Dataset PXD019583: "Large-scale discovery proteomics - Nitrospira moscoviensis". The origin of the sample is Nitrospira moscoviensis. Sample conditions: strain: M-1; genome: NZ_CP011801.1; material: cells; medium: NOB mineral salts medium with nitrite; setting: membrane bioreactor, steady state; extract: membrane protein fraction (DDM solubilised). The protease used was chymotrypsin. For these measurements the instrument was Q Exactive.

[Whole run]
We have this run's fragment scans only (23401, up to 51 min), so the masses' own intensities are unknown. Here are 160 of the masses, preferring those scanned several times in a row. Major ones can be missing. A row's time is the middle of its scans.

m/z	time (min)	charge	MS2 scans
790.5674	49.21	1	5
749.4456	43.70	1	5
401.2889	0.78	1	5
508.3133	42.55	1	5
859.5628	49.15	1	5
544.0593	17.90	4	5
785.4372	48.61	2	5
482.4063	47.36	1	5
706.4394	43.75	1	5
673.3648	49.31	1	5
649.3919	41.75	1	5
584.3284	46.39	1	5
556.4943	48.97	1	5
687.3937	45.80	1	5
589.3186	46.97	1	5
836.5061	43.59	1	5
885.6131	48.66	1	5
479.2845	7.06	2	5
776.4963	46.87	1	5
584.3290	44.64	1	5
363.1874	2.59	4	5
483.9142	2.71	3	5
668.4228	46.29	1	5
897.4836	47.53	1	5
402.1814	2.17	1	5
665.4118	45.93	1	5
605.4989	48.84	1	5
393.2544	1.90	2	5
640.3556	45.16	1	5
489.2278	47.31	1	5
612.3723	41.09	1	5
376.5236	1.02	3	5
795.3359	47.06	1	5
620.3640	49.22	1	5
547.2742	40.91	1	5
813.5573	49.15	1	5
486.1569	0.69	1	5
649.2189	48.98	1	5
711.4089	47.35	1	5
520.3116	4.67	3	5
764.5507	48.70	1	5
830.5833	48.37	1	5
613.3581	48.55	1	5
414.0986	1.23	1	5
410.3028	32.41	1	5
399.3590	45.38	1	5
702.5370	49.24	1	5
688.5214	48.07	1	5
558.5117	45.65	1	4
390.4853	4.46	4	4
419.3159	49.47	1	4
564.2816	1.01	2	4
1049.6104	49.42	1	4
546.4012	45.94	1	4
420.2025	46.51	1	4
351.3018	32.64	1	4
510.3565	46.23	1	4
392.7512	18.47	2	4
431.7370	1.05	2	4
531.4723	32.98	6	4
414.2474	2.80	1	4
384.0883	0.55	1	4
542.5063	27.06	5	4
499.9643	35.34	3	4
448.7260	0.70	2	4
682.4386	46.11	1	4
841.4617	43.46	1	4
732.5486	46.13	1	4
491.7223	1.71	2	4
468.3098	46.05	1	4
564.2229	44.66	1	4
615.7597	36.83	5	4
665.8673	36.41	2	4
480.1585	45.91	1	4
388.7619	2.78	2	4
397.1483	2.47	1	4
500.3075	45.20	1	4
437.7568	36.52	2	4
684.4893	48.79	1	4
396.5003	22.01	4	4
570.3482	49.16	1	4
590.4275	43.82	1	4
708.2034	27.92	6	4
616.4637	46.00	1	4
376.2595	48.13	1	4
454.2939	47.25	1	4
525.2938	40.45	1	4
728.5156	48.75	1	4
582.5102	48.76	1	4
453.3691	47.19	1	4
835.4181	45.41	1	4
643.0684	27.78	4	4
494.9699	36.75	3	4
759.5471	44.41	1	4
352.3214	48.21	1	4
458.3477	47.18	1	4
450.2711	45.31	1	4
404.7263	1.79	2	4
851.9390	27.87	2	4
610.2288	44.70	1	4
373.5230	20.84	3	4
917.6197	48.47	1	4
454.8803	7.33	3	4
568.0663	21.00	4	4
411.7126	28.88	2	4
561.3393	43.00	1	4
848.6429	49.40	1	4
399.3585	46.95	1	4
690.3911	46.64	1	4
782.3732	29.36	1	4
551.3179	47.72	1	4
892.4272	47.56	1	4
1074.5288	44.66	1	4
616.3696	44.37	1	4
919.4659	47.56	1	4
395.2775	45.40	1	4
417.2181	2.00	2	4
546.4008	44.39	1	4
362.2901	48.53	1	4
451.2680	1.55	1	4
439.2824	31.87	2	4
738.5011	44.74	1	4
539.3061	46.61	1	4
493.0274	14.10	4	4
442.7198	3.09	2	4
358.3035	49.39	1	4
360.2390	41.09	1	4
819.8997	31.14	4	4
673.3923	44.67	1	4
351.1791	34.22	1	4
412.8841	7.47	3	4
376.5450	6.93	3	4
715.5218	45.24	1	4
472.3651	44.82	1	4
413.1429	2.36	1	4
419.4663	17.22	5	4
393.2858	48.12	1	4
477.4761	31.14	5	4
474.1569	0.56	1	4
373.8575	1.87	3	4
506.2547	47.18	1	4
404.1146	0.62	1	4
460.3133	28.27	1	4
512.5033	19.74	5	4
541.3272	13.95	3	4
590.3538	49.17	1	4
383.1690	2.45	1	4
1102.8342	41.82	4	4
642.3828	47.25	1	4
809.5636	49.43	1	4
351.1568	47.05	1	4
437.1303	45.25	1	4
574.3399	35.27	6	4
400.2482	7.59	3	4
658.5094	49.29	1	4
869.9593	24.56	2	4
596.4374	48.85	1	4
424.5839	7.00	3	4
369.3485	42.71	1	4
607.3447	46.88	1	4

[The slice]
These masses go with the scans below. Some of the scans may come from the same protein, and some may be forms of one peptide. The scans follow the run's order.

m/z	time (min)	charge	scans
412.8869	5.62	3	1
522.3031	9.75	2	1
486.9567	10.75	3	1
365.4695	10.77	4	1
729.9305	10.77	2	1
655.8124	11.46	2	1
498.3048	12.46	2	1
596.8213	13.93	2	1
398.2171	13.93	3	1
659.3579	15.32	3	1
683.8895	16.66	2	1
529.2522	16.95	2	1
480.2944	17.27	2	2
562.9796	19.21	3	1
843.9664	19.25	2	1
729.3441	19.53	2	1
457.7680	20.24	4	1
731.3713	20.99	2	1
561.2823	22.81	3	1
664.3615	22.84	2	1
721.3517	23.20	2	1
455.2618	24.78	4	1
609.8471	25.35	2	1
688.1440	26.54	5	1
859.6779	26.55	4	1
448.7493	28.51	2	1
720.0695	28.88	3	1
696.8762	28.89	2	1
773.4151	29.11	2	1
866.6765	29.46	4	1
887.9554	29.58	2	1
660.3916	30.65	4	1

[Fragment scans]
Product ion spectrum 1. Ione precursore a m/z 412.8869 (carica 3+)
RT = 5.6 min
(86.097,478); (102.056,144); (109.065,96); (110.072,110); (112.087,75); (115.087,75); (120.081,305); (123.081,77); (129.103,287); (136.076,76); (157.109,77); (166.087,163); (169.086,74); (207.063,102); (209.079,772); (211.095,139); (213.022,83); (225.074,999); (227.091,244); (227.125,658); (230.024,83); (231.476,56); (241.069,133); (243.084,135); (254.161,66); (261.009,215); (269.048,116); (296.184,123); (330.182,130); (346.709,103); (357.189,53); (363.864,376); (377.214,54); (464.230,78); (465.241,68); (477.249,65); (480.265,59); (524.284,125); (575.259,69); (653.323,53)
Fragment assignments:
166.087: y1 +F
524.284: y4 +TRT
653.323: y5 +E
157.109: b2 2+ +RR
357.189: b6 2+
296.184: b2-NH3
480.265: b4-NH3
477.249: b8-NH3 2+
102.056: Imm-E
112.087: Imm-R-NH3
120.081: Imm-F
Matches:
1. RRPSSETRTF (90%)
Source protein: Zinc transporter ZitB (zitB, A0A0K2GFU5)

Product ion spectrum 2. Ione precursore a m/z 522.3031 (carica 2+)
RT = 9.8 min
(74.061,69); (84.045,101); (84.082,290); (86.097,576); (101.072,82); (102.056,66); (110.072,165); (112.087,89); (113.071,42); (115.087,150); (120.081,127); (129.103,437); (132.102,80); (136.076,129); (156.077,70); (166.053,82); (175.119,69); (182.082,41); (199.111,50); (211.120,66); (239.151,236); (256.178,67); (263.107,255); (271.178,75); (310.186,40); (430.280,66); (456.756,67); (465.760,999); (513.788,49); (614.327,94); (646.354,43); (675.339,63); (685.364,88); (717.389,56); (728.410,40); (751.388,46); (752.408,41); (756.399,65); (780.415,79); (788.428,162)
Fragment assignments:
132.102: y1 +L
430.280: y4 +AAR
646.354: y6 +SE
717.389: y7 +A
788.428: y8 +A
256.178: b2 +VR
614.327: b6
685.364: b7 +A
756.399: b8 +A
456.756: b9 2+ +R
271.178: y2-NH3
239.151: b2-NH3
310.186: b3-NH3
728.410: a8
513.788: precursor-NH3 2+
84.045: Imm-E-H2O
86.097: Imm-L/I
102.056: Imm-E
112.087: Imm-R-NH3
Matches:
1. VRAASEAARL (99%)
Source protein: Multidrug efflux system protein (NITMOv2_0025, A0A0K2G6J6)

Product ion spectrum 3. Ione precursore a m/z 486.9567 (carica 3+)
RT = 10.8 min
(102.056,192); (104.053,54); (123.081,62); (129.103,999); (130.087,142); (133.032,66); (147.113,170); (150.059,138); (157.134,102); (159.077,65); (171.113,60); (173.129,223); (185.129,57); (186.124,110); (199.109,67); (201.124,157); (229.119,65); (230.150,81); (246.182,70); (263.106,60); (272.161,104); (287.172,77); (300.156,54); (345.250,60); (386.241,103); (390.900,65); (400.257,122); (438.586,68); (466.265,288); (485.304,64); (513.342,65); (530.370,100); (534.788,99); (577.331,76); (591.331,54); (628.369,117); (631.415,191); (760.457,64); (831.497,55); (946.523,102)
Fragment assignments:
147.113: y1 +K
246.182: y2 +V
345.250: y3 +V
173.129: y3 2+
530.370: y5 +GK
631.415: y6 +T
760.457: y7 +E
831.497: y8 +A
946.523: y9 +D
230.150: b2 +KT
400.257: b4 +VA
513.342: b5 +I
628.369: b6 +D
129.103: y1-H2O
130.087: y1-NH3
272.161: int(TVA)
287.172: int(TGK)
300.156: int(AID)
386.241: int(TGKV)
102.056: Imm-E
Matches:
1. KTVAIDAETGKVVK (99%)
Source protein: PepSY domain-containing protein (NITMOv2_2572, A0A0K2GDF8)

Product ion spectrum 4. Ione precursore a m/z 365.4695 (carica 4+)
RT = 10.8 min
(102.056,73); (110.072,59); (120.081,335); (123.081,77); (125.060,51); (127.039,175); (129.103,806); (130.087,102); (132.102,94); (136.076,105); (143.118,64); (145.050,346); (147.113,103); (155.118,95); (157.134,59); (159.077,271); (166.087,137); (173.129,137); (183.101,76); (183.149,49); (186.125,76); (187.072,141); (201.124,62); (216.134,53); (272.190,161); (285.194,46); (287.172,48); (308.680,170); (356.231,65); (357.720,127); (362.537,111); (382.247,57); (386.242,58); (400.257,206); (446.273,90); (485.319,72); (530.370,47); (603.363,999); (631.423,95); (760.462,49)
The same neutral mass as scan 3, at another charge and at about the same time. The peaks in common include scan 3's b4, y1, y3 2+, y5, y6 and y7.
Fragment assignments:
147.113: y1 +K
173.129: y3 2+ +VV
530.370: y5 +GK
631.423: y6 +T
760.462: y7 +E
400.257: b4
129.103: y1-H2O
130.087: y1-NH3
382.247: b4-H2O
102.056: Imm-E
Matches:
1. KTVAIDAETGKVVK (90%)
Source protein: PepSY domain-containing protein (NITMOv2_2572, A0A0K2GDF8)

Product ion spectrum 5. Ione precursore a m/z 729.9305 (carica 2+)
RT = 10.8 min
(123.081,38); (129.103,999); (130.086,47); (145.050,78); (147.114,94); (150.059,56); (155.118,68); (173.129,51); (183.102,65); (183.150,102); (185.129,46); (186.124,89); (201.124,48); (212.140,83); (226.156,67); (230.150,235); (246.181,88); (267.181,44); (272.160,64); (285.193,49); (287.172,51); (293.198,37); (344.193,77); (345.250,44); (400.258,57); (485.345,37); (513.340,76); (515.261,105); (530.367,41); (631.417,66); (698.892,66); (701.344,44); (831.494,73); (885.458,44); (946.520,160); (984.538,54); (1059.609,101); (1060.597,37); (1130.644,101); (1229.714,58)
The same neutral mass as scan 3, in a different charge state and at about the same time. The peaks in common include that scan's b5, y1, y2, y3, y5, y6, y8 and y9.
Fragment assignments:
147.114: y1 +K
246.181: y2 +V
345.250: y3 +V
530.367: y5 +GK
631.417: y6 +T
831.494: y8 +AE
946.520: y9 +D
1059.609: y10 +I
1130.644: y11 +A
1229.714: y12 +V
230.150: b2 +KT
400.258: b4 +VA
513.340: b5 +I
129.103: y1-H2O
130.086: y1-NH3
212.140: b2-H2O
485.345: a5
272.160: int(TVA)
285.193: int(GKV)
287.172: int(TGK)
Matches:
1. KTVAIDAETGKVVK (99%)
Source protein: PepSY domain-containing protein (NITMOv2_2572, A0A0K2GDF8)

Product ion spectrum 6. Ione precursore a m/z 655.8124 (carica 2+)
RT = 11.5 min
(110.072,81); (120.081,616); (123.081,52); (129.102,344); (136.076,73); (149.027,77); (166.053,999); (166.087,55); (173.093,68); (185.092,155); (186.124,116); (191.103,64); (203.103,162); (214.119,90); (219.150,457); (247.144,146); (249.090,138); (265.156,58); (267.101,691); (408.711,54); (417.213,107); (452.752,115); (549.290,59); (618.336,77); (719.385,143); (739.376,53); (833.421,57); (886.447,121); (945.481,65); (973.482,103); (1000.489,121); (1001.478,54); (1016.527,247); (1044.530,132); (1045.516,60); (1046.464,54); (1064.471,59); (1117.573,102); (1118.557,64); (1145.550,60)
Fragment assignments:
166.053: y1 +M[Oxidation]
267.101: y2 +T
1064.471: y10
247.144: b2 +VF
618.336: b5 +NTR
886.447: b8 +GPN
973.482: b9 +S
1044.530: b10 +A
1145.550: b11 +T
203.103: y2-CH4SO
249.090: y2-H2O
1046.464: y10-H2O
219.150: a2
1016.527: a10
1117.573: a11
173.093: int(AT)
120.081: Imm-F
Matches:
1. VFNTRGPNSATM[Oxidation] (99%)
Source protein: Multidrug efflux system protein (NITMOv2_0025, A0A0K2G6J6)

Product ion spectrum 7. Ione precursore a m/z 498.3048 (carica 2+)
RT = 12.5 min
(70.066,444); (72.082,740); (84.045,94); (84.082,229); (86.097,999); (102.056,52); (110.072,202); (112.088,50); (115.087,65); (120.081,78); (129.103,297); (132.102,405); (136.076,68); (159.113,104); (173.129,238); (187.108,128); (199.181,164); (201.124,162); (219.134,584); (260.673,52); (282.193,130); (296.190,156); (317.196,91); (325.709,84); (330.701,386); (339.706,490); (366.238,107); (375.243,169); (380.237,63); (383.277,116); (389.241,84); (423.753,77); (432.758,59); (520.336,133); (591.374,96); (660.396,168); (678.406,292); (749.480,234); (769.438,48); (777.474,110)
Fragment assignments:
132.102: y1 +L
219.134: y2 +S
769.438: y7
383.277: b3 +LIR
520.336: b4 +H
260.673: b4 2+
591.374: b5 +A
296.190: b5 2+
678.406: b6 +S
339.706: b6 2+
777.474: b7 +V
389.241: b7 2+
432.758: b8 2+ +S
201.124: y2-H2O
660.396: b6-H2O
330.701: b6-H2O 2+
380.237: b7-H2O 2+
423.753: b8-H2O 2+
199.181: a2
749.480: a7
159.113: int(SV-CO)
187.108: int(SV)
72.082: Imm-V
86.097: Imm-L/I
110.072: Imm-H
112.088: Imm-R-NH3
Matches:
1. LIRHASVSL (99%)
Source protein: PepSY domain-containing protein (NITMOv2_2572, A0A0K2GDF8)

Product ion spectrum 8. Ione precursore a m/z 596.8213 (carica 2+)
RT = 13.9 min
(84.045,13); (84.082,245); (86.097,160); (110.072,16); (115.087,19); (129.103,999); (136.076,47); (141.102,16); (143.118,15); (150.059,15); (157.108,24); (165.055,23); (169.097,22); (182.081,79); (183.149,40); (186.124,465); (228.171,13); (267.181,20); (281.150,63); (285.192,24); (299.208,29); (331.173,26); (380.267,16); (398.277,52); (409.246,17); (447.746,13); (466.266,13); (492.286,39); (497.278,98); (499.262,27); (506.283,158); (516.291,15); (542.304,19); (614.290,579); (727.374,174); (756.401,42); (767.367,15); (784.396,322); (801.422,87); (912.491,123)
Fragment assignments:
182.081: y1 +Y
281.150: y2 +V
409.246: y3 +K
466.266: y4 +G
331.173: b3 +RSS
499.262: b5 +PA
614.290: b6 +D
727.374: b7 +I
784.396: b8 +G
912.491: b9 +K
506.283: b10 2+ +V
767.367: b8-NH3
447.746: b9-H2O 2+
497.278: b10-H2O 2+
756.401: a8
141.102: int(PA-CO)
169.097: int(PA)
186.124: int(GK)
228.171: int(KV)
285.192: int(GKV)
299.208: int(IGK)
398.277: int(IGKV)
84.082: Imm-K-NH3
86.097: Imm-L/I
136.076: Imm-Y
Matches:
1. RSSPADIGKVY (99%)
Source protein: Multidrug efflux system protein (NITMOv2_0025, A0A0K2G6J6)

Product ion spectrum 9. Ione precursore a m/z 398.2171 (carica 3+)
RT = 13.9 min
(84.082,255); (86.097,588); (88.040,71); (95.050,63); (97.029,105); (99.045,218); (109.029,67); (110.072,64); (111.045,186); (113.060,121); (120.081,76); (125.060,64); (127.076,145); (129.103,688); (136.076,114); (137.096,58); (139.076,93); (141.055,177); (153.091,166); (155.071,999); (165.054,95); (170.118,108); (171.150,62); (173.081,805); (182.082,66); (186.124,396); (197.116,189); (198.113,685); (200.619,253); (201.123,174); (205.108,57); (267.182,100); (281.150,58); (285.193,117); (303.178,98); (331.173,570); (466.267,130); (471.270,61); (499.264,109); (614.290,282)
The same neutral mass as scan 8, in a different charge state and at about the same time. The peaks in common include scan 8's b3, b5, b6, y1, y2 and y4.
Fragment assignments:
182.082: y1 +Y
281.150: y2 +V
466.267: y4 +GK
331.173: b3 +RSS
499.264: b5 +PA
614.290: b6 +D
303.178: a3
471.270: a5
285.193: int(GKV)
84.082: Imm-K-NH3
86.097: Imm-L/I
88.040: Imm-D
136.076: Imm-Y
Matches:
1. RSSPADIGKVY (99%)
Source protein: Multidrug efflux system protein (NITMOv2_0025, A0A0K2G6J6)

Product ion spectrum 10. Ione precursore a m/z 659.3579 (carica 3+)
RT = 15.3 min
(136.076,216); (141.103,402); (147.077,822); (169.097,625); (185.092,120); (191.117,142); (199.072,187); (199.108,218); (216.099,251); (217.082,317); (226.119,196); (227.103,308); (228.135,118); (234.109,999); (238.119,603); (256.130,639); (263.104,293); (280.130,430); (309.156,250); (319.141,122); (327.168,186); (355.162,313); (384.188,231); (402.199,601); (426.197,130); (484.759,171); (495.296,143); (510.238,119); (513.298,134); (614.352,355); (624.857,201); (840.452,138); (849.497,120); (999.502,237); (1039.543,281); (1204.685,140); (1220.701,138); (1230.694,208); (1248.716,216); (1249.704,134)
Fragment assignments:
147.077: y1 +Q
234.109: y2 +S
402.199: y4 +PA
849.497: b7
1248.716: b11
624.857: b11 2+
216.099: y2-H2O
217.082: y2-NH3
384.188: y4-H2O
1230.694: b11-H2O
238.119: int(PAS-H2O)
256.130: int(PAS)
327.168: int(PASA)
355.162: int(QPE)
Matches:
1. IKRPQPEINATPASAPASQ (90%)
Source protein: Lipoprotein SmpA/OmlA domain-containing protein (NITMOv2_4555, A0A0K2GJA1)

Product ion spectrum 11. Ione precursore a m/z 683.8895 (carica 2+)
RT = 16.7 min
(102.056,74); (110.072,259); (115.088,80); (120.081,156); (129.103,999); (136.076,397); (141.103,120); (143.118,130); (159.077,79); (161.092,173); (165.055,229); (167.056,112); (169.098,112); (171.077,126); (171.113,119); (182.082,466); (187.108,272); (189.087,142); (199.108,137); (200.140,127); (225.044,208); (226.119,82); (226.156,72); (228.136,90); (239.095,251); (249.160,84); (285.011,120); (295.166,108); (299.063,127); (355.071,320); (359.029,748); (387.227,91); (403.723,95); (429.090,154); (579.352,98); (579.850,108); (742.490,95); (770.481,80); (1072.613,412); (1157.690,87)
Fragment assignments:
182.082: y1 +Y
295.166: y2 +L
189.087: b2 +TS
1072.613: b11
171.077: b2-H2O
161.092: a2
228.136: int(GGL)
136.076: Imm-Y
Matches:
1. TSAKRIITSGGLY (90%)
Source protein: Lipoprotein (NITMOv2_1474, A0A0K2GAC5)

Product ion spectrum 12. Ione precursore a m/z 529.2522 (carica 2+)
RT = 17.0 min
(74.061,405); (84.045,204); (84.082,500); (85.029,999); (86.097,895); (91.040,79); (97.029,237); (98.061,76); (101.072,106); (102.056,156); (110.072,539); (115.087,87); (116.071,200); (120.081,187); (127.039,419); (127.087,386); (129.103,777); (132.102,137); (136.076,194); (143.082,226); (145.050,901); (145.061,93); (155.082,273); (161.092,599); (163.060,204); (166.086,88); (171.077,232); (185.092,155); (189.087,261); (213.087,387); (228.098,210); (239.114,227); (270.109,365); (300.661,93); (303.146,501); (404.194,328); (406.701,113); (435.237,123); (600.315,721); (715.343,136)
Fragment assignments:
166.086: y1 +F
303.146: y2 +H
404.194: y3 +T
600.315: y5 +PV
300.661: y5 2+
715.343: y6 +D
406.701: y7 2+ +P
189.087: b2 +TS
171.077: b2-H2O
228.098: b3-H2O
74.061: a1
161.092: a2
270.109: int(GPD)
435.237: int(PVTH)
110.072: Imm-H
120.081: Imm-F
Matches:
1. TSGPDPVTHF (99%)
Source protein: Multidrug efflux system protein (NITMOv2_0025, A0A0K2G6J6)

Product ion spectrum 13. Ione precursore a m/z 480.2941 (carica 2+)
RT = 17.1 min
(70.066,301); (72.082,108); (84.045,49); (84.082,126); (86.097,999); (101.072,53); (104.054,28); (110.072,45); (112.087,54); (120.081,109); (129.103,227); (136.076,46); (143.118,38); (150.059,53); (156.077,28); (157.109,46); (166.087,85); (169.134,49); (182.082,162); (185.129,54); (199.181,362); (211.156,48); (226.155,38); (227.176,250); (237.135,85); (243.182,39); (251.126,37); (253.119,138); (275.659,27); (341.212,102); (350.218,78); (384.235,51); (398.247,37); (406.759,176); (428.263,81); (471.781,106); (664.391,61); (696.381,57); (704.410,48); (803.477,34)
Fragment assignments:
166.087: y1 +F
704.410: y6
803.477: y7 +V
428.263: b4
341.212: b6 2+ +PR
664.391: b6-NH3
471.781: precursor-NH3 2+
70.066: Imm-P
72.082: Imm-V
86.097: Imm-L/I
112.087: Imm-R-NH3
120.081: Imm-F
Matches:
1. RVTAPRLF (99%)
Source protein: Multidrug efflux system protein (NITMOv2_0025, A0A0K2G6J6)

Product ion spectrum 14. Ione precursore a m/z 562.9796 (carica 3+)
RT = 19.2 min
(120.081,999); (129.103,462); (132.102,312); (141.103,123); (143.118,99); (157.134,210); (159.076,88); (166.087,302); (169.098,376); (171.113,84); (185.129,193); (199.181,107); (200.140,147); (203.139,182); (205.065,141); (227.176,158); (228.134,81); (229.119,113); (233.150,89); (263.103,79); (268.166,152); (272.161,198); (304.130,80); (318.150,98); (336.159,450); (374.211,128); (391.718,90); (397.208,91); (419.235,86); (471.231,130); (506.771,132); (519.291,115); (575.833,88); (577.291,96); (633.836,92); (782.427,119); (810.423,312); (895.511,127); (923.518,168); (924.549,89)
Fragment assignments:
166.087: y1 +F
185.129: b2 +IA
923.518: b9
575.833: b12 2+ +IGG
263.103: y2-NH3
157.134: a2
228.134: int(IGG)
120.081: Imm-F
Matches:
1. IAKAKENPAIGGIGSNF (90%)
Source protein: Multidrug efflux system protein (NITMOv2_0025, A0A0K2G6J6)

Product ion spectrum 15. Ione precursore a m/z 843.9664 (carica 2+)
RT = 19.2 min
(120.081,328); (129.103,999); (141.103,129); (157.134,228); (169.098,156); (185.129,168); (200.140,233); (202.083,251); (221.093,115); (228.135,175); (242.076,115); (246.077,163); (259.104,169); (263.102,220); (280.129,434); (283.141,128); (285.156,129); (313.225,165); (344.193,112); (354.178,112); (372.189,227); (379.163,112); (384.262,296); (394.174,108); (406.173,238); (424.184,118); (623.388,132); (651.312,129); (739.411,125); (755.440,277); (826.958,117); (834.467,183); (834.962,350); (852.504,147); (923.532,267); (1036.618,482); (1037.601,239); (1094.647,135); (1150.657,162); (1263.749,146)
Fragment assignments:
280.129: y2 +NF
424.184: y4 +GS
651.312: y7 +GGI
185.129: b2 +IA
313.225: b3 +K
384.262: b4 +A
755.440: b7 +KEN
852.504: b8 +P
923.532: b9 +A
1036.618: b10 +I
1150.657: b12 +GG
1263.749: b13 +I
263.102: y2-NH3
406.173: y4-H2O
623.388: b6-H2O
157.134: a2
834.962: precursor-H2O 2+
141.103: int(PA-CO)
169.098: int(PA)
200.140: int(AK)
202.083: int(SN)
228.135: int(IGG)
259.104: int(GSN)
283.141: int(NPA)
285.156: int(GGIG)
354.178: int(KEN-H2O)
372.189: int(KEN)
120.081: Imm-F
Matches:
1. IAKAKENPAIGGIGSNF (99%)
Source protein: Multidrug efflux system protein (NITMOv2_0025, A0A0K2G6J6)

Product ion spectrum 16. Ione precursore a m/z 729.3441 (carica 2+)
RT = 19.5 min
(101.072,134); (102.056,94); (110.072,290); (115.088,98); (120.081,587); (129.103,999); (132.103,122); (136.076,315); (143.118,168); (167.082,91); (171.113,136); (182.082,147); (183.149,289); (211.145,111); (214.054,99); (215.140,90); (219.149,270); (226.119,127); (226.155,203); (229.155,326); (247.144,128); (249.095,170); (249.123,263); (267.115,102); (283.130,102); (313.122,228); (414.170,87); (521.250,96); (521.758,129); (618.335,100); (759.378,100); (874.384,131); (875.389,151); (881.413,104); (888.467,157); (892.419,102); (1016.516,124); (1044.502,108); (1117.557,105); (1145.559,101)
Against scan 6, this peptide measures about 147.06 Da heavier. Recurring here: that scan's b2, b5 and b11. Moved by the same mass: that scan's y1 to 313.122 (y2 here), y2 to 414.170 (y3 here).
Fragment assignments:
313.122: y2 +M[Oxidation]F
414.170: y3 +T
247.144: b2 +VF
618.335: b5 +NTR
1145.559: b11
249.123: y2-CH4SO
219.149: a2
120.081: Imm-F
Matches:
1. VFNTRGPNSATM[Oxidation]F (50%)
Source protein: Multidrug efflux system protein (NITMOv2_0025, A0A0K2G6J6), if the peptide is right

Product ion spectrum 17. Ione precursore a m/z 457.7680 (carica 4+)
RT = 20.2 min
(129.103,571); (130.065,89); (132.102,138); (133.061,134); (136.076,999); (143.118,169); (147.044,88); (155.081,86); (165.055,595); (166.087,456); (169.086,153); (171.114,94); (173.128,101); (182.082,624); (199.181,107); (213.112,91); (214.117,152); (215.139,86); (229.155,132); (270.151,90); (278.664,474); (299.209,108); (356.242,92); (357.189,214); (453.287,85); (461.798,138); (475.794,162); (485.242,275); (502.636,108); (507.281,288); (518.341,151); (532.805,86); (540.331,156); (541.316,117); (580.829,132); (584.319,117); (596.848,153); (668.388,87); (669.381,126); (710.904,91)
Fragment assignments:
182.082: y1 +Y
357.189: b3 +AER
485.242: b4 +Q
584.319: b5 +V
532.805: b10 2+
596.848: b11 2+ +K
710.904: b13 2+ +VE
299.209: int(AVK)
136.076: Imm-Y
Matches:
1. AERQVPGRAVKVELLY (90%)
Source protein: PepSY domain-containing protein (NITMOv2_2572, A0A0K2GDF8)

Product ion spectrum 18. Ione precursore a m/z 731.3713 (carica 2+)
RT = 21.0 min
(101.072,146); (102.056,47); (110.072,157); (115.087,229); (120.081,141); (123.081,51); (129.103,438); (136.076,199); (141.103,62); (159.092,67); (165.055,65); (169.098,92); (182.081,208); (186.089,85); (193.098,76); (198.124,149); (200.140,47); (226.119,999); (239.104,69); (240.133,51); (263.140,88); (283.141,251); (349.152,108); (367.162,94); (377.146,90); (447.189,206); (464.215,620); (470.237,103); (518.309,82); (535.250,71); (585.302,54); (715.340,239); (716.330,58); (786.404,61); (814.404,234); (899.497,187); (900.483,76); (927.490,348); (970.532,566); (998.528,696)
Fragment assignments:
182.081: y1 +Y
239.104: y2 +G
367.162: y3 +Q
464.215: y4 +P
535.250: y5 +A
715.340: b6
814.404: b7 +V
927.490: b8 +L
998.528: b9 +A
349.152: y3-H2O
447.189: y4-NH3
102.056: a1
899.497: a8
970.532: a9
283.141: int(PQG)
101.072: Imm-Q
136.076: Imm-Y
Matches:
1. ERTAQEVLAPQGY (99%)
Source protein: Multidrug efflux system protein (NITMOv2_0025, A0A0K2G6J6)

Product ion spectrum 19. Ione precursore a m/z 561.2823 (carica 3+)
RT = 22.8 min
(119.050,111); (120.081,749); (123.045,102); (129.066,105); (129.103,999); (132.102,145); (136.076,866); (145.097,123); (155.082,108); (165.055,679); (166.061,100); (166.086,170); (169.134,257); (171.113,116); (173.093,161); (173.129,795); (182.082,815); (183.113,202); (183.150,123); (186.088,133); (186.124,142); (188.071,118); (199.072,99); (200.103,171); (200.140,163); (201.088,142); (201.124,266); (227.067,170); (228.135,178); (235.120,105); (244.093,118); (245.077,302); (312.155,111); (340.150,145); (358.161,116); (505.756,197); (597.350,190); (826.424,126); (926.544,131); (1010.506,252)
Fragment assignments:
166.086: y1 +F
597.350: y4 +FRK
826.424: y7 +GGD
1010.506: y9 +PS
505.756: y9 2+
201.124: b2 +SL
183.113: b2-H2O
312.155: b3-NH3
173.129: a2
120.081: Imm-F
Matches:
1. SLQVQDPSGGDFRKF via the M+1 peak (70%)
2. SLQ[Deamidated]VQDPSGGDFRKF (10%)
3. SLQVQ[Deamidated]DPSGGDFRKF (10%)
Source protein: Multidrug efflux system protein (NITMOv2_0025, A0A0K2G6J6)

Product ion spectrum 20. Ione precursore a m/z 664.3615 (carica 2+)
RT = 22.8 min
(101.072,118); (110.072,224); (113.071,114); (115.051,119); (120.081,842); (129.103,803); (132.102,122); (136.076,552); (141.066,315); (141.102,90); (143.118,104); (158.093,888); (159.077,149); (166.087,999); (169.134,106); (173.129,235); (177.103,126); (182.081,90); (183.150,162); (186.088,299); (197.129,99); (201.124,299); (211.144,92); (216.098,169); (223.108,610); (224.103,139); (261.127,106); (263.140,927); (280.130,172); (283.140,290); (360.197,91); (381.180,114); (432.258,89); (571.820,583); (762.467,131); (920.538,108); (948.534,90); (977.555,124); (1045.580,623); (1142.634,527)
Fragment assignments:
166.087: y1 +F
223.108: y2 +G
280.130: y3 +G
381.180: y4 +T
948.534: y10
1045.580: y11 +P
1142.634: y12 +P
571.820: y12 2+
186.088: b2 +NA
283.140: b3 +P
158.093: a2
115.051: int(GG)
141.066: int(TG-H2O)
159.077: int(TG)
183.150: int(PI-CO)
211.144: int(PI)
216.098: int(TGG)
120.081: Imm-F
Matches:
1. NAPPIRGIGATGGF (98%)
Source protein: Multidrug efflux system protein (NITMOv2_0025, A0A0K2G6J6)

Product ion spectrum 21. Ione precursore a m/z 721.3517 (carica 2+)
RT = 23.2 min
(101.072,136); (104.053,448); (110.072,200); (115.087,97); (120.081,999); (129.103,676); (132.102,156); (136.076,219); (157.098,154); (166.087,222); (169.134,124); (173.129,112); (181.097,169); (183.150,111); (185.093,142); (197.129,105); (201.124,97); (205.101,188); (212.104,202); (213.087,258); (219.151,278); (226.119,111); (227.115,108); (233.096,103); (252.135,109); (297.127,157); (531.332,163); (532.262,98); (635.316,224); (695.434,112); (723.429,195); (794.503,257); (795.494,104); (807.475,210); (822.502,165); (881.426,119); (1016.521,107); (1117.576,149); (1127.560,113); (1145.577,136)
Fragment assignments:
166.087: y1 +F
297.127: y2 +M
1145.577: b11
532.262: y10-H2O 2+
1127.560: b11-H2O
219.151: a2
1117.576: a11
104.053: Imm-M
120.081: Imm-F
Matches:
1. VFNTRGPNSATMF (40%)
Source protein: Multidrug efflux system protein (NITMOv2_0025, A0A0K2G6J6), if the peptide is right

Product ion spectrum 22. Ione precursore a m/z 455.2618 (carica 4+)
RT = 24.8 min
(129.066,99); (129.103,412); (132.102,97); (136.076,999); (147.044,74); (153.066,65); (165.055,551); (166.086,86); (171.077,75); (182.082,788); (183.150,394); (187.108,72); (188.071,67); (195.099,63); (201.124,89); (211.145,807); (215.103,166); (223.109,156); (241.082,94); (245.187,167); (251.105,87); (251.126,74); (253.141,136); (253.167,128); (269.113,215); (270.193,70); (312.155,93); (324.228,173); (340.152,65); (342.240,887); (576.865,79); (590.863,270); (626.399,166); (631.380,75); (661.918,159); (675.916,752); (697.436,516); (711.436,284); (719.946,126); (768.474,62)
Fragment assignments:
182.082: y1 +Y
269.113: y2 +S
270.193: b2 +IR
626.399: b5 +LKD
590.863: b10 2+
675.916: b12 2+ +LG
711.436: b13 2+ +A
251.105: y2-H2O
253.167: b2-NH3
136.076: Imm-Y
Matches:
1. IRLKDVARVELGAQSY (90%)
Source protein: Multidrug efflux system protein (NITMOv2_0025, A0A0K2G6J6)

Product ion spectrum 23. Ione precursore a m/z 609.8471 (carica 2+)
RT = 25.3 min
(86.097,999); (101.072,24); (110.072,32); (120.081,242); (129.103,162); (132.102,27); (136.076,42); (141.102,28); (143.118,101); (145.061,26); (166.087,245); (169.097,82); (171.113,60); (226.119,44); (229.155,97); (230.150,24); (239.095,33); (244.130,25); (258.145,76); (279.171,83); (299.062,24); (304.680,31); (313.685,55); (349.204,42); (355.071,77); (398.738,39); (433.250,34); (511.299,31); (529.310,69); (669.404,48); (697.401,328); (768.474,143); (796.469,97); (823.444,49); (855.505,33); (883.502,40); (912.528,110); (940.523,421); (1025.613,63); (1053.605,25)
Fragment assignments:
166.087: y1 +F
279.171: y2 +L
529.310: b5
313.685: b6 2+ +P
697.401: b7 +A
349.204: b7 2+
796.469: b8 +V
398.738: b8 2+
883.502: b9 +S
940.523: b10 +G
1053.605: b11 +L
511.299: b5-H2O
304.680: b6-H2O 2+
433.250: b9-H2O 2+
669.404: a7
768.474: a8
855.505: a9
912.528: a10
1025.613: a11
141.102: int(PA-CO)
143.118: int(AV-CO)
145.061: int(SG)
169.097: int(PA)
171.113: int(AV)
226.119: int(VSG-H2O)
244.130: int(VSG)
258.145: int(AVS)
86.097: Imm-L/I
120.081: Imm-F
Matches:
1. VRSVSPAVSGLF (99%)
Source protein: Multidrug efflux system protein (NITMOv2_0025, A0A0K2G6J6)

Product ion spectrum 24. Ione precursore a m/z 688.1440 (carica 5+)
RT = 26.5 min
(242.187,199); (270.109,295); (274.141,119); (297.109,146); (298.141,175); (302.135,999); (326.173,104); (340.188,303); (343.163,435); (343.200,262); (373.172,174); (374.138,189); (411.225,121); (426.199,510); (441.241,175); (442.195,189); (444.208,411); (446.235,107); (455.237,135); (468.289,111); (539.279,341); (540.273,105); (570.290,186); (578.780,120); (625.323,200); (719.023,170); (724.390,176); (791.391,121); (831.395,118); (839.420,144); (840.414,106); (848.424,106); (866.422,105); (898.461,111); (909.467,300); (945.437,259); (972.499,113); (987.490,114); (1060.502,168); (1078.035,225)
Fragment assignments:
297.109: y2 +DY
625.323: y5 +KLS
724.390: y6 +V
839.420: y7 +D
791.391: y13 2+
898.461: y15 2+ +TL
1078.035: y18 2+ +PDF
719.023: y18 3+
302.135: b3 +SDV
373.172: b4 +A
866.422: b24 3+
539.279: y9-H2O 2+
274.141: a3
270.109: int(PGD)
298.141: int(APE)
340.188: int(PEI)
343.200: int(KDV)
411.225: int(APEI)
442.195: int(PGDTA)
Matches:
1. SDVAPEIKPGDTAPDFTLKDQDQKDVKLSDY via the M+1 peak (90%)
Source protein: Peroxiredoxin (bcp2, A0A0K2GIB3)

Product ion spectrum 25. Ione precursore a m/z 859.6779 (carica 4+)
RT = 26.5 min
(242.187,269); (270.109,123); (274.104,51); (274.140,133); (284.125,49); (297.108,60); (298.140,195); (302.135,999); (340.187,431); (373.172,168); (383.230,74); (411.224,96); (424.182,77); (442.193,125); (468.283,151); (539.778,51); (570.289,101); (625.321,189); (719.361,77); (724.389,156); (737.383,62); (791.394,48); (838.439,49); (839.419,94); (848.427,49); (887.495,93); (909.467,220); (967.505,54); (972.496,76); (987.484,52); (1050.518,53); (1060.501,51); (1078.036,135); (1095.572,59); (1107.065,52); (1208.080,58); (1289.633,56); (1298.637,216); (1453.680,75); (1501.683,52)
Fragment assignments:
297.108: y2 +DY
625.321: y5 +KLS
724.389: y6 +V
839.419: y7 +D
967.505: y8 +K
1095.572: y9 +Q
1453.680: y12 +DQD
791.394: y13 2+ +K
1078.036: y18 2+
1298.637: y23 2+
302.135: b3 +SDV
373.172: b4 +A
539.778: y9-NH3 2+
1289.633: y23-H2O 2+
284.125: b3-H2O
274.140: a3
242.187: int(IK)
270.109: int(PGD)
274.104: int(GDT)
298.140: int(APE)
340.187: int(PEI)
411.224: int(APEI)
442.193: int(PGDTA)
468.283: int(PEIK)
Matches:
1. SDVAPEIKPGDTAPDFTLKDQDQKDVKLSDY (90%)
Source protein: Peroxiredoxin (bcp2, A0A0K2GIB3)

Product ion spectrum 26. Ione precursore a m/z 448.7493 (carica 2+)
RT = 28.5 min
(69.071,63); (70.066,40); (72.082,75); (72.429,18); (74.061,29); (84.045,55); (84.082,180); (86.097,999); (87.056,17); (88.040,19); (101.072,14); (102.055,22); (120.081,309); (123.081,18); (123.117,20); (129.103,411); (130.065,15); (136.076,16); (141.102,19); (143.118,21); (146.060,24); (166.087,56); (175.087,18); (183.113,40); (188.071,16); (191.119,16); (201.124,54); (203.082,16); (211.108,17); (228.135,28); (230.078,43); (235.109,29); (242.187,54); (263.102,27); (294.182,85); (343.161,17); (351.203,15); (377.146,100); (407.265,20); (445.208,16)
Fragment assignments:
166.087: y1 +F
294.182: y2 +K
407.265: y3 +L
228.135: b2 +IN
343.161: b3 +D
211.108: b2-NH3
230.078: int(ND)
235.109: int(DF-CO)
242.187: int(LK)
263.102: int(DF)
377.146: int(NDF)
84.082: Imm-K-NH3
86.097: Imm-L/I
87.056: Imm-N
88.040: Imm-D
120.081: Imm-F
Matches:
1. INDFLKF (95%)
Source protein: Multidrug efflux system protein (NITMOv2_0025, A0A0K2G6J6)

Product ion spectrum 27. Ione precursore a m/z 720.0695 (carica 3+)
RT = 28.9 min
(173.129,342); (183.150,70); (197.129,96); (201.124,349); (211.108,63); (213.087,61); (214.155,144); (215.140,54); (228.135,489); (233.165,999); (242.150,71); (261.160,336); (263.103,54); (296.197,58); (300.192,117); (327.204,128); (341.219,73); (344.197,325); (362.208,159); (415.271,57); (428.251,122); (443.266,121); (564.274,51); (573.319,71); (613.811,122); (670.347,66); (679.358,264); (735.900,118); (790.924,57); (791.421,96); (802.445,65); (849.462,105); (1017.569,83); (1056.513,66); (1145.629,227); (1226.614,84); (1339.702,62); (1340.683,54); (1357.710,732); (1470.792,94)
Fragment assignments:
802.445: y7
1017.569: y9 +SK
1145.629: y11 +GA
573.319: y11 2+
1357.710: y13 +PD
679.358: y13 2+
1470.792: y14 +L
735.900: y14 2+
849.462: y16 2+ +VQ
261.160: b2 +FI
362.208: b3 +T
1340.683: y13-NH3
670.347: y13-H2O 2+
790.924: y15-H2O 2+
791.421: y15-NH3 2+
344.197: b3-H2O
443.266: b4-H2O
233.165: a2
173.129: int(TV-CO)
197.129: int(IT-H2O)
201.124: int(TV)
213.087: int(PD)
214.155: int(QL-CO)
215.140: int(IT)
228.135: int(VQ)
242.150: int(QL)
300.192: int(TVV)
327.204: int(VVQ)
341.219: int(VQL)
428.251: int(TVVQ)
Matches:
1. FITVVQLPDGASKQRTDAVL (90%)
Source protein: Multidrug efflux system protein (NITMOv2_0025, A0A0K2G6J6)

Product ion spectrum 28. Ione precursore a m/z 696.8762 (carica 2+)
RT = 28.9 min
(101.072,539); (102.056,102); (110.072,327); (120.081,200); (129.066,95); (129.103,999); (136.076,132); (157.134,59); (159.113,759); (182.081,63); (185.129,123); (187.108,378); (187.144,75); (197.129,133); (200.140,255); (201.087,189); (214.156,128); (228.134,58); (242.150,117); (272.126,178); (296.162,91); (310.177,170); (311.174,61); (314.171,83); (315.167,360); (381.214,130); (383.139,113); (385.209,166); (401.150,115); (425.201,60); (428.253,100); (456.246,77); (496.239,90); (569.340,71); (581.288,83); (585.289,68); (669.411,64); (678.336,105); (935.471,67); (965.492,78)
Fragment assignments:
182.081: y1 +Y
310.177: y2 +K
381.214: y3 +A
581.288: y5 +AE
965.492: y9
187.108: b2 +SV
315.167: b3 +Q
428.253: b4 +L
159.113: a2
272.126: int(AEA)
296.162: int(LAE-H2O)
314.171: int(LAE)
385.209: int(LAEA)
101.072: Imm-Q
102.056: Imm-E
136.076: Imm-Y
Matches:
1. SVQLAEALAEAKY (99%)
Source protein: Lipoprotein (NITMOv2_1474, A0A0K2GAC5)

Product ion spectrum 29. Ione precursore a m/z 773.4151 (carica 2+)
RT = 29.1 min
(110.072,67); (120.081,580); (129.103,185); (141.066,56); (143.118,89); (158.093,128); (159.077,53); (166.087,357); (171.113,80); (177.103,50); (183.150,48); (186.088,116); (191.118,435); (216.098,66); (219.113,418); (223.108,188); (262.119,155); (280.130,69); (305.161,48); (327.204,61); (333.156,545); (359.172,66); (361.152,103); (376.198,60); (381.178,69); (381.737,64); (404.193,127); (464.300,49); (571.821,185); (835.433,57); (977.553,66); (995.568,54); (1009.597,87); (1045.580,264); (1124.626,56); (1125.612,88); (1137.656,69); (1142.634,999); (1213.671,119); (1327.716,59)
Relative to scan 20, the neutral mass is about 218.11 Da heavier. The peaks in common include scan 20's y1, y2, y3, y4, y11, y12 and y12 2+. Moved by the same mass: scan 20's b2 to 404.193 (b4 here).
Fragment assignments:
166.087: y1 +F
223.108: y2 +G
280.130: y3 +G
381.178: y4 +T
1045.580: y11
1142.634: y12 +P
571.821: y12 2+
1213.671: y13 +A
1327.716: y14 +N
219.113: b2 +AF
333.156: b3 +N
404.193: b4 +A
262.119: y3-H2O
1124.626: y12-H2O
1125.612: y12-NH3
191.118: a2
305.161: a3
376.198: a4
141.066: int(TG-H2O)
143.118: int(GI-CO)
158.093: int(NA-CO)
159.077: int(TG)
171.113: int(GI)
186.088: int(NA)
216.098: int(TGG)
464.300: int(PPIR)
120.081: Imm-F
Matches:
1. AFNAPPIRGIGATGGF (99%)
Source protein: Multidrug efflux system protein (NITMOv2_0025, A0A0K2G6J6)

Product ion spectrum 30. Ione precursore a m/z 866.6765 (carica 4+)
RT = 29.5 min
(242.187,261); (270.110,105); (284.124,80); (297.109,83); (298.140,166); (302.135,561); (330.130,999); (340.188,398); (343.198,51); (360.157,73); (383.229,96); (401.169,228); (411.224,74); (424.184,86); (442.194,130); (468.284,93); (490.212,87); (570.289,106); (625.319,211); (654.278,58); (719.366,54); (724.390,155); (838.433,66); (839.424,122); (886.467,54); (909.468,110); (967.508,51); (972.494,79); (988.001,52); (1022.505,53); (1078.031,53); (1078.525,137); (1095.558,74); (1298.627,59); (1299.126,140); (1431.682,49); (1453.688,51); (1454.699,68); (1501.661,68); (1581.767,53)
Fragment assignments:
297.109: y2 +DY
625.319: y5 +KLS
724.390: y6 +V
839.424: y7 +D
967.508: y8 +K
1095.558: y9 +Q
1453.688: y12 +DQD
1581.767: y13 +K
1078.031: y18 2+
1298.627: y23 2+
1078.525: y29 3+
330.130: b3 +[Formyl]-SDV
401.169: b4 +A
1022.505: b10
302.135: a3
242.187: int(IK)
270.110: int(PGD)
284.124: int(APD)
298.140: int(APE)
340.188: int(PEI)
343.198: int(KDV)
360.157: int(PDF)
411.224: int(APEI)
442.194: int(PGDTA)
468.284: int(PEIK)
1299.126: y23 2+ M+1
1454.699: y12 M+1
Matches:
1. [Formyl]-SDVAPEIKPGDTAPDFTLKDQDQKDVKLSDY (35%)
Source protein: Peroxiredoxin (bcp2, A0A0K2GIB3), if the peptide is right

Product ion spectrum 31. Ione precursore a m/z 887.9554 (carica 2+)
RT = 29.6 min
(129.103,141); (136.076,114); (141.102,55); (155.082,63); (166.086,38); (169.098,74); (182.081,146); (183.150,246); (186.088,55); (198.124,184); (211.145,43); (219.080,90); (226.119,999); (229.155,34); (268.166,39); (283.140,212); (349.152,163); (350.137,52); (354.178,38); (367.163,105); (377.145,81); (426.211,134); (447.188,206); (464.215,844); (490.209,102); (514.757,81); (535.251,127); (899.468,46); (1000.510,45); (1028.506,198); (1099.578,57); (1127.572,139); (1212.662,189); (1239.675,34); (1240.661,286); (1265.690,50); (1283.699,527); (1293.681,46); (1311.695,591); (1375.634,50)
Against scan 18, the neutral mass is about 313.17 Da heavier. The peaks in common include scan 18's y1, y3, y4 and y5. Moved by the same mass: that scan's b6 to 1028.506 (b9 here), b7 to 1127.572 (b10 here), b8 to 1240.661 (b11 here), b9 to 1311.695 (b12 here).
Fragment assignments:
182.081: y1 +Y
367.163: y3 +QG
464.215: y4 +P
535.251: y5 +A
899.468: b8
1028.506: b9 +E
514.757: b9 2+
1127.572: b10 +V
1240.661: b11 +L
1311.695: b12 +A
349.152: y3-H2O
350.137: y3-NH3
447.188: y4-NH3
1293.681: b12-H2O
1000.510: a9
1099.578: a10
1212.662: a11
1283.699: a12
141.102: int(AP-CO)
169.098: int(AP)
186.088: int(QG)
198.124: int(PQ-CO)
226.119: int(PQ)
283.140: int(PQG)
354.178: int(APQG)
136.076: Imm-Y
Matches:
1. EALERTAQEVLAPQGY (90%)
Source protein: Multidrug efflux system protein (NITMOv2_0025, A0A0K2G6J6)

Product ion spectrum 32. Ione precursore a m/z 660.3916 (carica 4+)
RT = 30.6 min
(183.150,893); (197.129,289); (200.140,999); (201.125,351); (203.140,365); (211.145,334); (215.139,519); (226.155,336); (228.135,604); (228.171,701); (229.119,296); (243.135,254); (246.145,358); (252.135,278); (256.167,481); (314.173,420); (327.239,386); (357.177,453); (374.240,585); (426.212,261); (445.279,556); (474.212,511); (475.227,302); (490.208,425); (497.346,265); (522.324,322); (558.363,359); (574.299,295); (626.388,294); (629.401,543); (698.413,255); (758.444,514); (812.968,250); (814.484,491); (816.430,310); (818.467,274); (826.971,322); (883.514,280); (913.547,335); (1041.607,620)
Fragment assignments:
246.145: y2 +LN
374.240: y3 +K
445.279: y4 +A
558.363: y5 +L
629.401: y6 +A
758.444: y7 +E
228.171: b2 +VK
327.239: b3 +V
698.413: b12 2+
826.971: b14 2+ +KE
883.514: b15 2+ +I
228.135: y2-H2O
229.119: y2-NH3
211.145: b2-NH3
818.467: b14-NH3 2+
256.167: int(ALA)
314.173: int(LEA)
357.177: int(VQE)
Matches:
1. VKVQEIKVAREDKEILEALAKLN via the M+2 peak (99%)
Source protein: Peroxiredoxin (bcp2, A0A0K2GIB3)

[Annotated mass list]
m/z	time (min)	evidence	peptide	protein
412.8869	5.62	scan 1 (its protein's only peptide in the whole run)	RRPSSETRTF	zitB (rests on one peptide)
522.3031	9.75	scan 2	VRAASEAARL	Multidrug efflux system protein (A0A0K2G6J6)
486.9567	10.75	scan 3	KTVAIDAETGKVVK	PepSY domain-containing protein (A0A0K2GDF8)
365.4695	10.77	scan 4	KTVAIDAETGKVVK	PepSY domain-containing protein (A0A0K2GDF8)
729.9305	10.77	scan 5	KTVAIDAETGKVVK	PepSY domain-containing protein (A0A0K2GDF8)
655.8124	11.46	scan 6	VFNTRGPNSATM[Oxidation]	Multidrug efflux system protein (A0A0K2G6J6)
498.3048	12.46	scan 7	LIRHASVSL	PepSY domain-containing protein (A0A0K2GDF8)
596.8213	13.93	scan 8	RSSPADIGKVY	Multidrug efflux system protein (A0A0K2G6J6)
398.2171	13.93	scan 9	RSSPADIGKVY	Multidrug efflux system protein (A0A0K2G6J6)
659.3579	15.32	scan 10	IKRPQPEINATPASAPASQ	Lipoprotein SmpA/OmlA domain-containing protein (A0A0K2GJA1)
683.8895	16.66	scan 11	TSAKRIITSGGLY	Lipoprotein (A0A0K2GAC5)
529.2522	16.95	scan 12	TSGPDPVTHF	Multidrug efflux system protein (A0A0K2G6J6)
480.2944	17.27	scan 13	RVTAPRLF	Multidrug efflux system protein (A0A0K2G6J6)
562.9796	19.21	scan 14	IAKAKENPAIGGIGSNF	Multidrug efflux system protein (A0A0K2G6J6)
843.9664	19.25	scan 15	IAKAKENPAIGGIGSNF	Multidrug efflux system protein (A0A0K2G6J6)
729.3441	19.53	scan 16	VFNTRGPNSATM[Oxidation]F (uncertain)	Multidrug efflux system protein (A0A0K2G6J6), if the peptide is right
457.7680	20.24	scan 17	AERQVPGRAVKVELLY	PepSY domain-containing protein (A0A0K2GDF8)
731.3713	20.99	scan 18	ERTAQEVLAPQGY	Multidrug efflux system protein (A0A0K2G6J6)
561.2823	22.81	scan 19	SLQVQDPSGGDFRKF via the M+1 peak (uncertain)	Multidrug efflux system protein (A0A0K2G6J6)
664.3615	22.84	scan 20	NAPPIRGIGATGGF	Multidrug efflux system protein (A0A0K2G6J6)
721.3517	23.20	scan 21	VFNTRGPNSATMF (only a guess)	Multidrug efflux system protein (A0A0K2G6J6), if the peptide is right
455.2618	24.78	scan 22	IRLKDVARVELGAQSY	Multidrug efflux system protein (A0A0K2G6J6)
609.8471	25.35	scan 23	VRSVSPAVSGLF	Multidrug efflux system protein (A0A0K2G6J6)
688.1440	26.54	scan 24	SDVAPEIKPGDTAPDFTLKDQDQKDVKLSDY via the M+1 peak	bcp2
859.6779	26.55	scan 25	SDVAPEIKPGDTAPDFTLKDQDQKDVKLSDY	bcp2
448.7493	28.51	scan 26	INDFLKF	Multidrug efflux system protein (A0A0K2G6J6)
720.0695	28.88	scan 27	FITVVQLPDGASKQRTDAVL	Multidrug efflux system protein (A0A0K2G6J6)
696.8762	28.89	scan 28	SVQLAEALAEAKY	Lipoprotein (A0A0K2GAC5)
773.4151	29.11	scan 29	AFNAPPIRGIGATGGF	Multidrug efflux system protein (A0A0K2G6J6)
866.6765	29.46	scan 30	[Formyl]-SDVAPEIKPGDTAPDFTLKDQDQKDVKLSDY (only a guess)	bcp2, if the peptide is right
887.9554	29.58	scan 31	EALERTAQEVLAPQGY	Multidrug efflux system protein (A0A0K2G6J6)
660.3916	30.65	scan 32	VKVQEIKVAREDKEILEALAKLN via the M+2 peak	bcp2

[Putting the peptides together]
- Scans 2, 6, 8, 9, 12, 13, 14, 15, 18, 19, 20, 22, 23, 26, 27, 29 and 31: 15 peptides of Multidrug efflux system protein (NITMOv2_0025, A0A0K2G6J6). These scans cover residues 262-277, 570-589, 614-625, 662-692, 700-724, 755-761, 776-798, 827-836, 859-874 and 979-988 of its 1084 residues. Scans 16 and 21 may belong here too.
- Scans 3, 4, 5, 7 and 17: 3 peptides of PepSY domain-containing protein (NITMOv2_2572, A0A0K2GDF8). These scans cover residues 30-38, 45-60 and 79-92 of its 92 residues.
- Scans 11 and 28: 2 peptides of Lipoprotein (NITMOv2_1474, A0A0K2GAC5). These scans cover residues 108-120 and 133-145 of its 234 residues.
- Scans 24, 25 and 32: 2 peptides of Peroxiredoxin (bcp2, A0A0K2GIB3). These scans cover residues 2-32 and 134-156 of its 156 residues. Scan 30 may belong here too.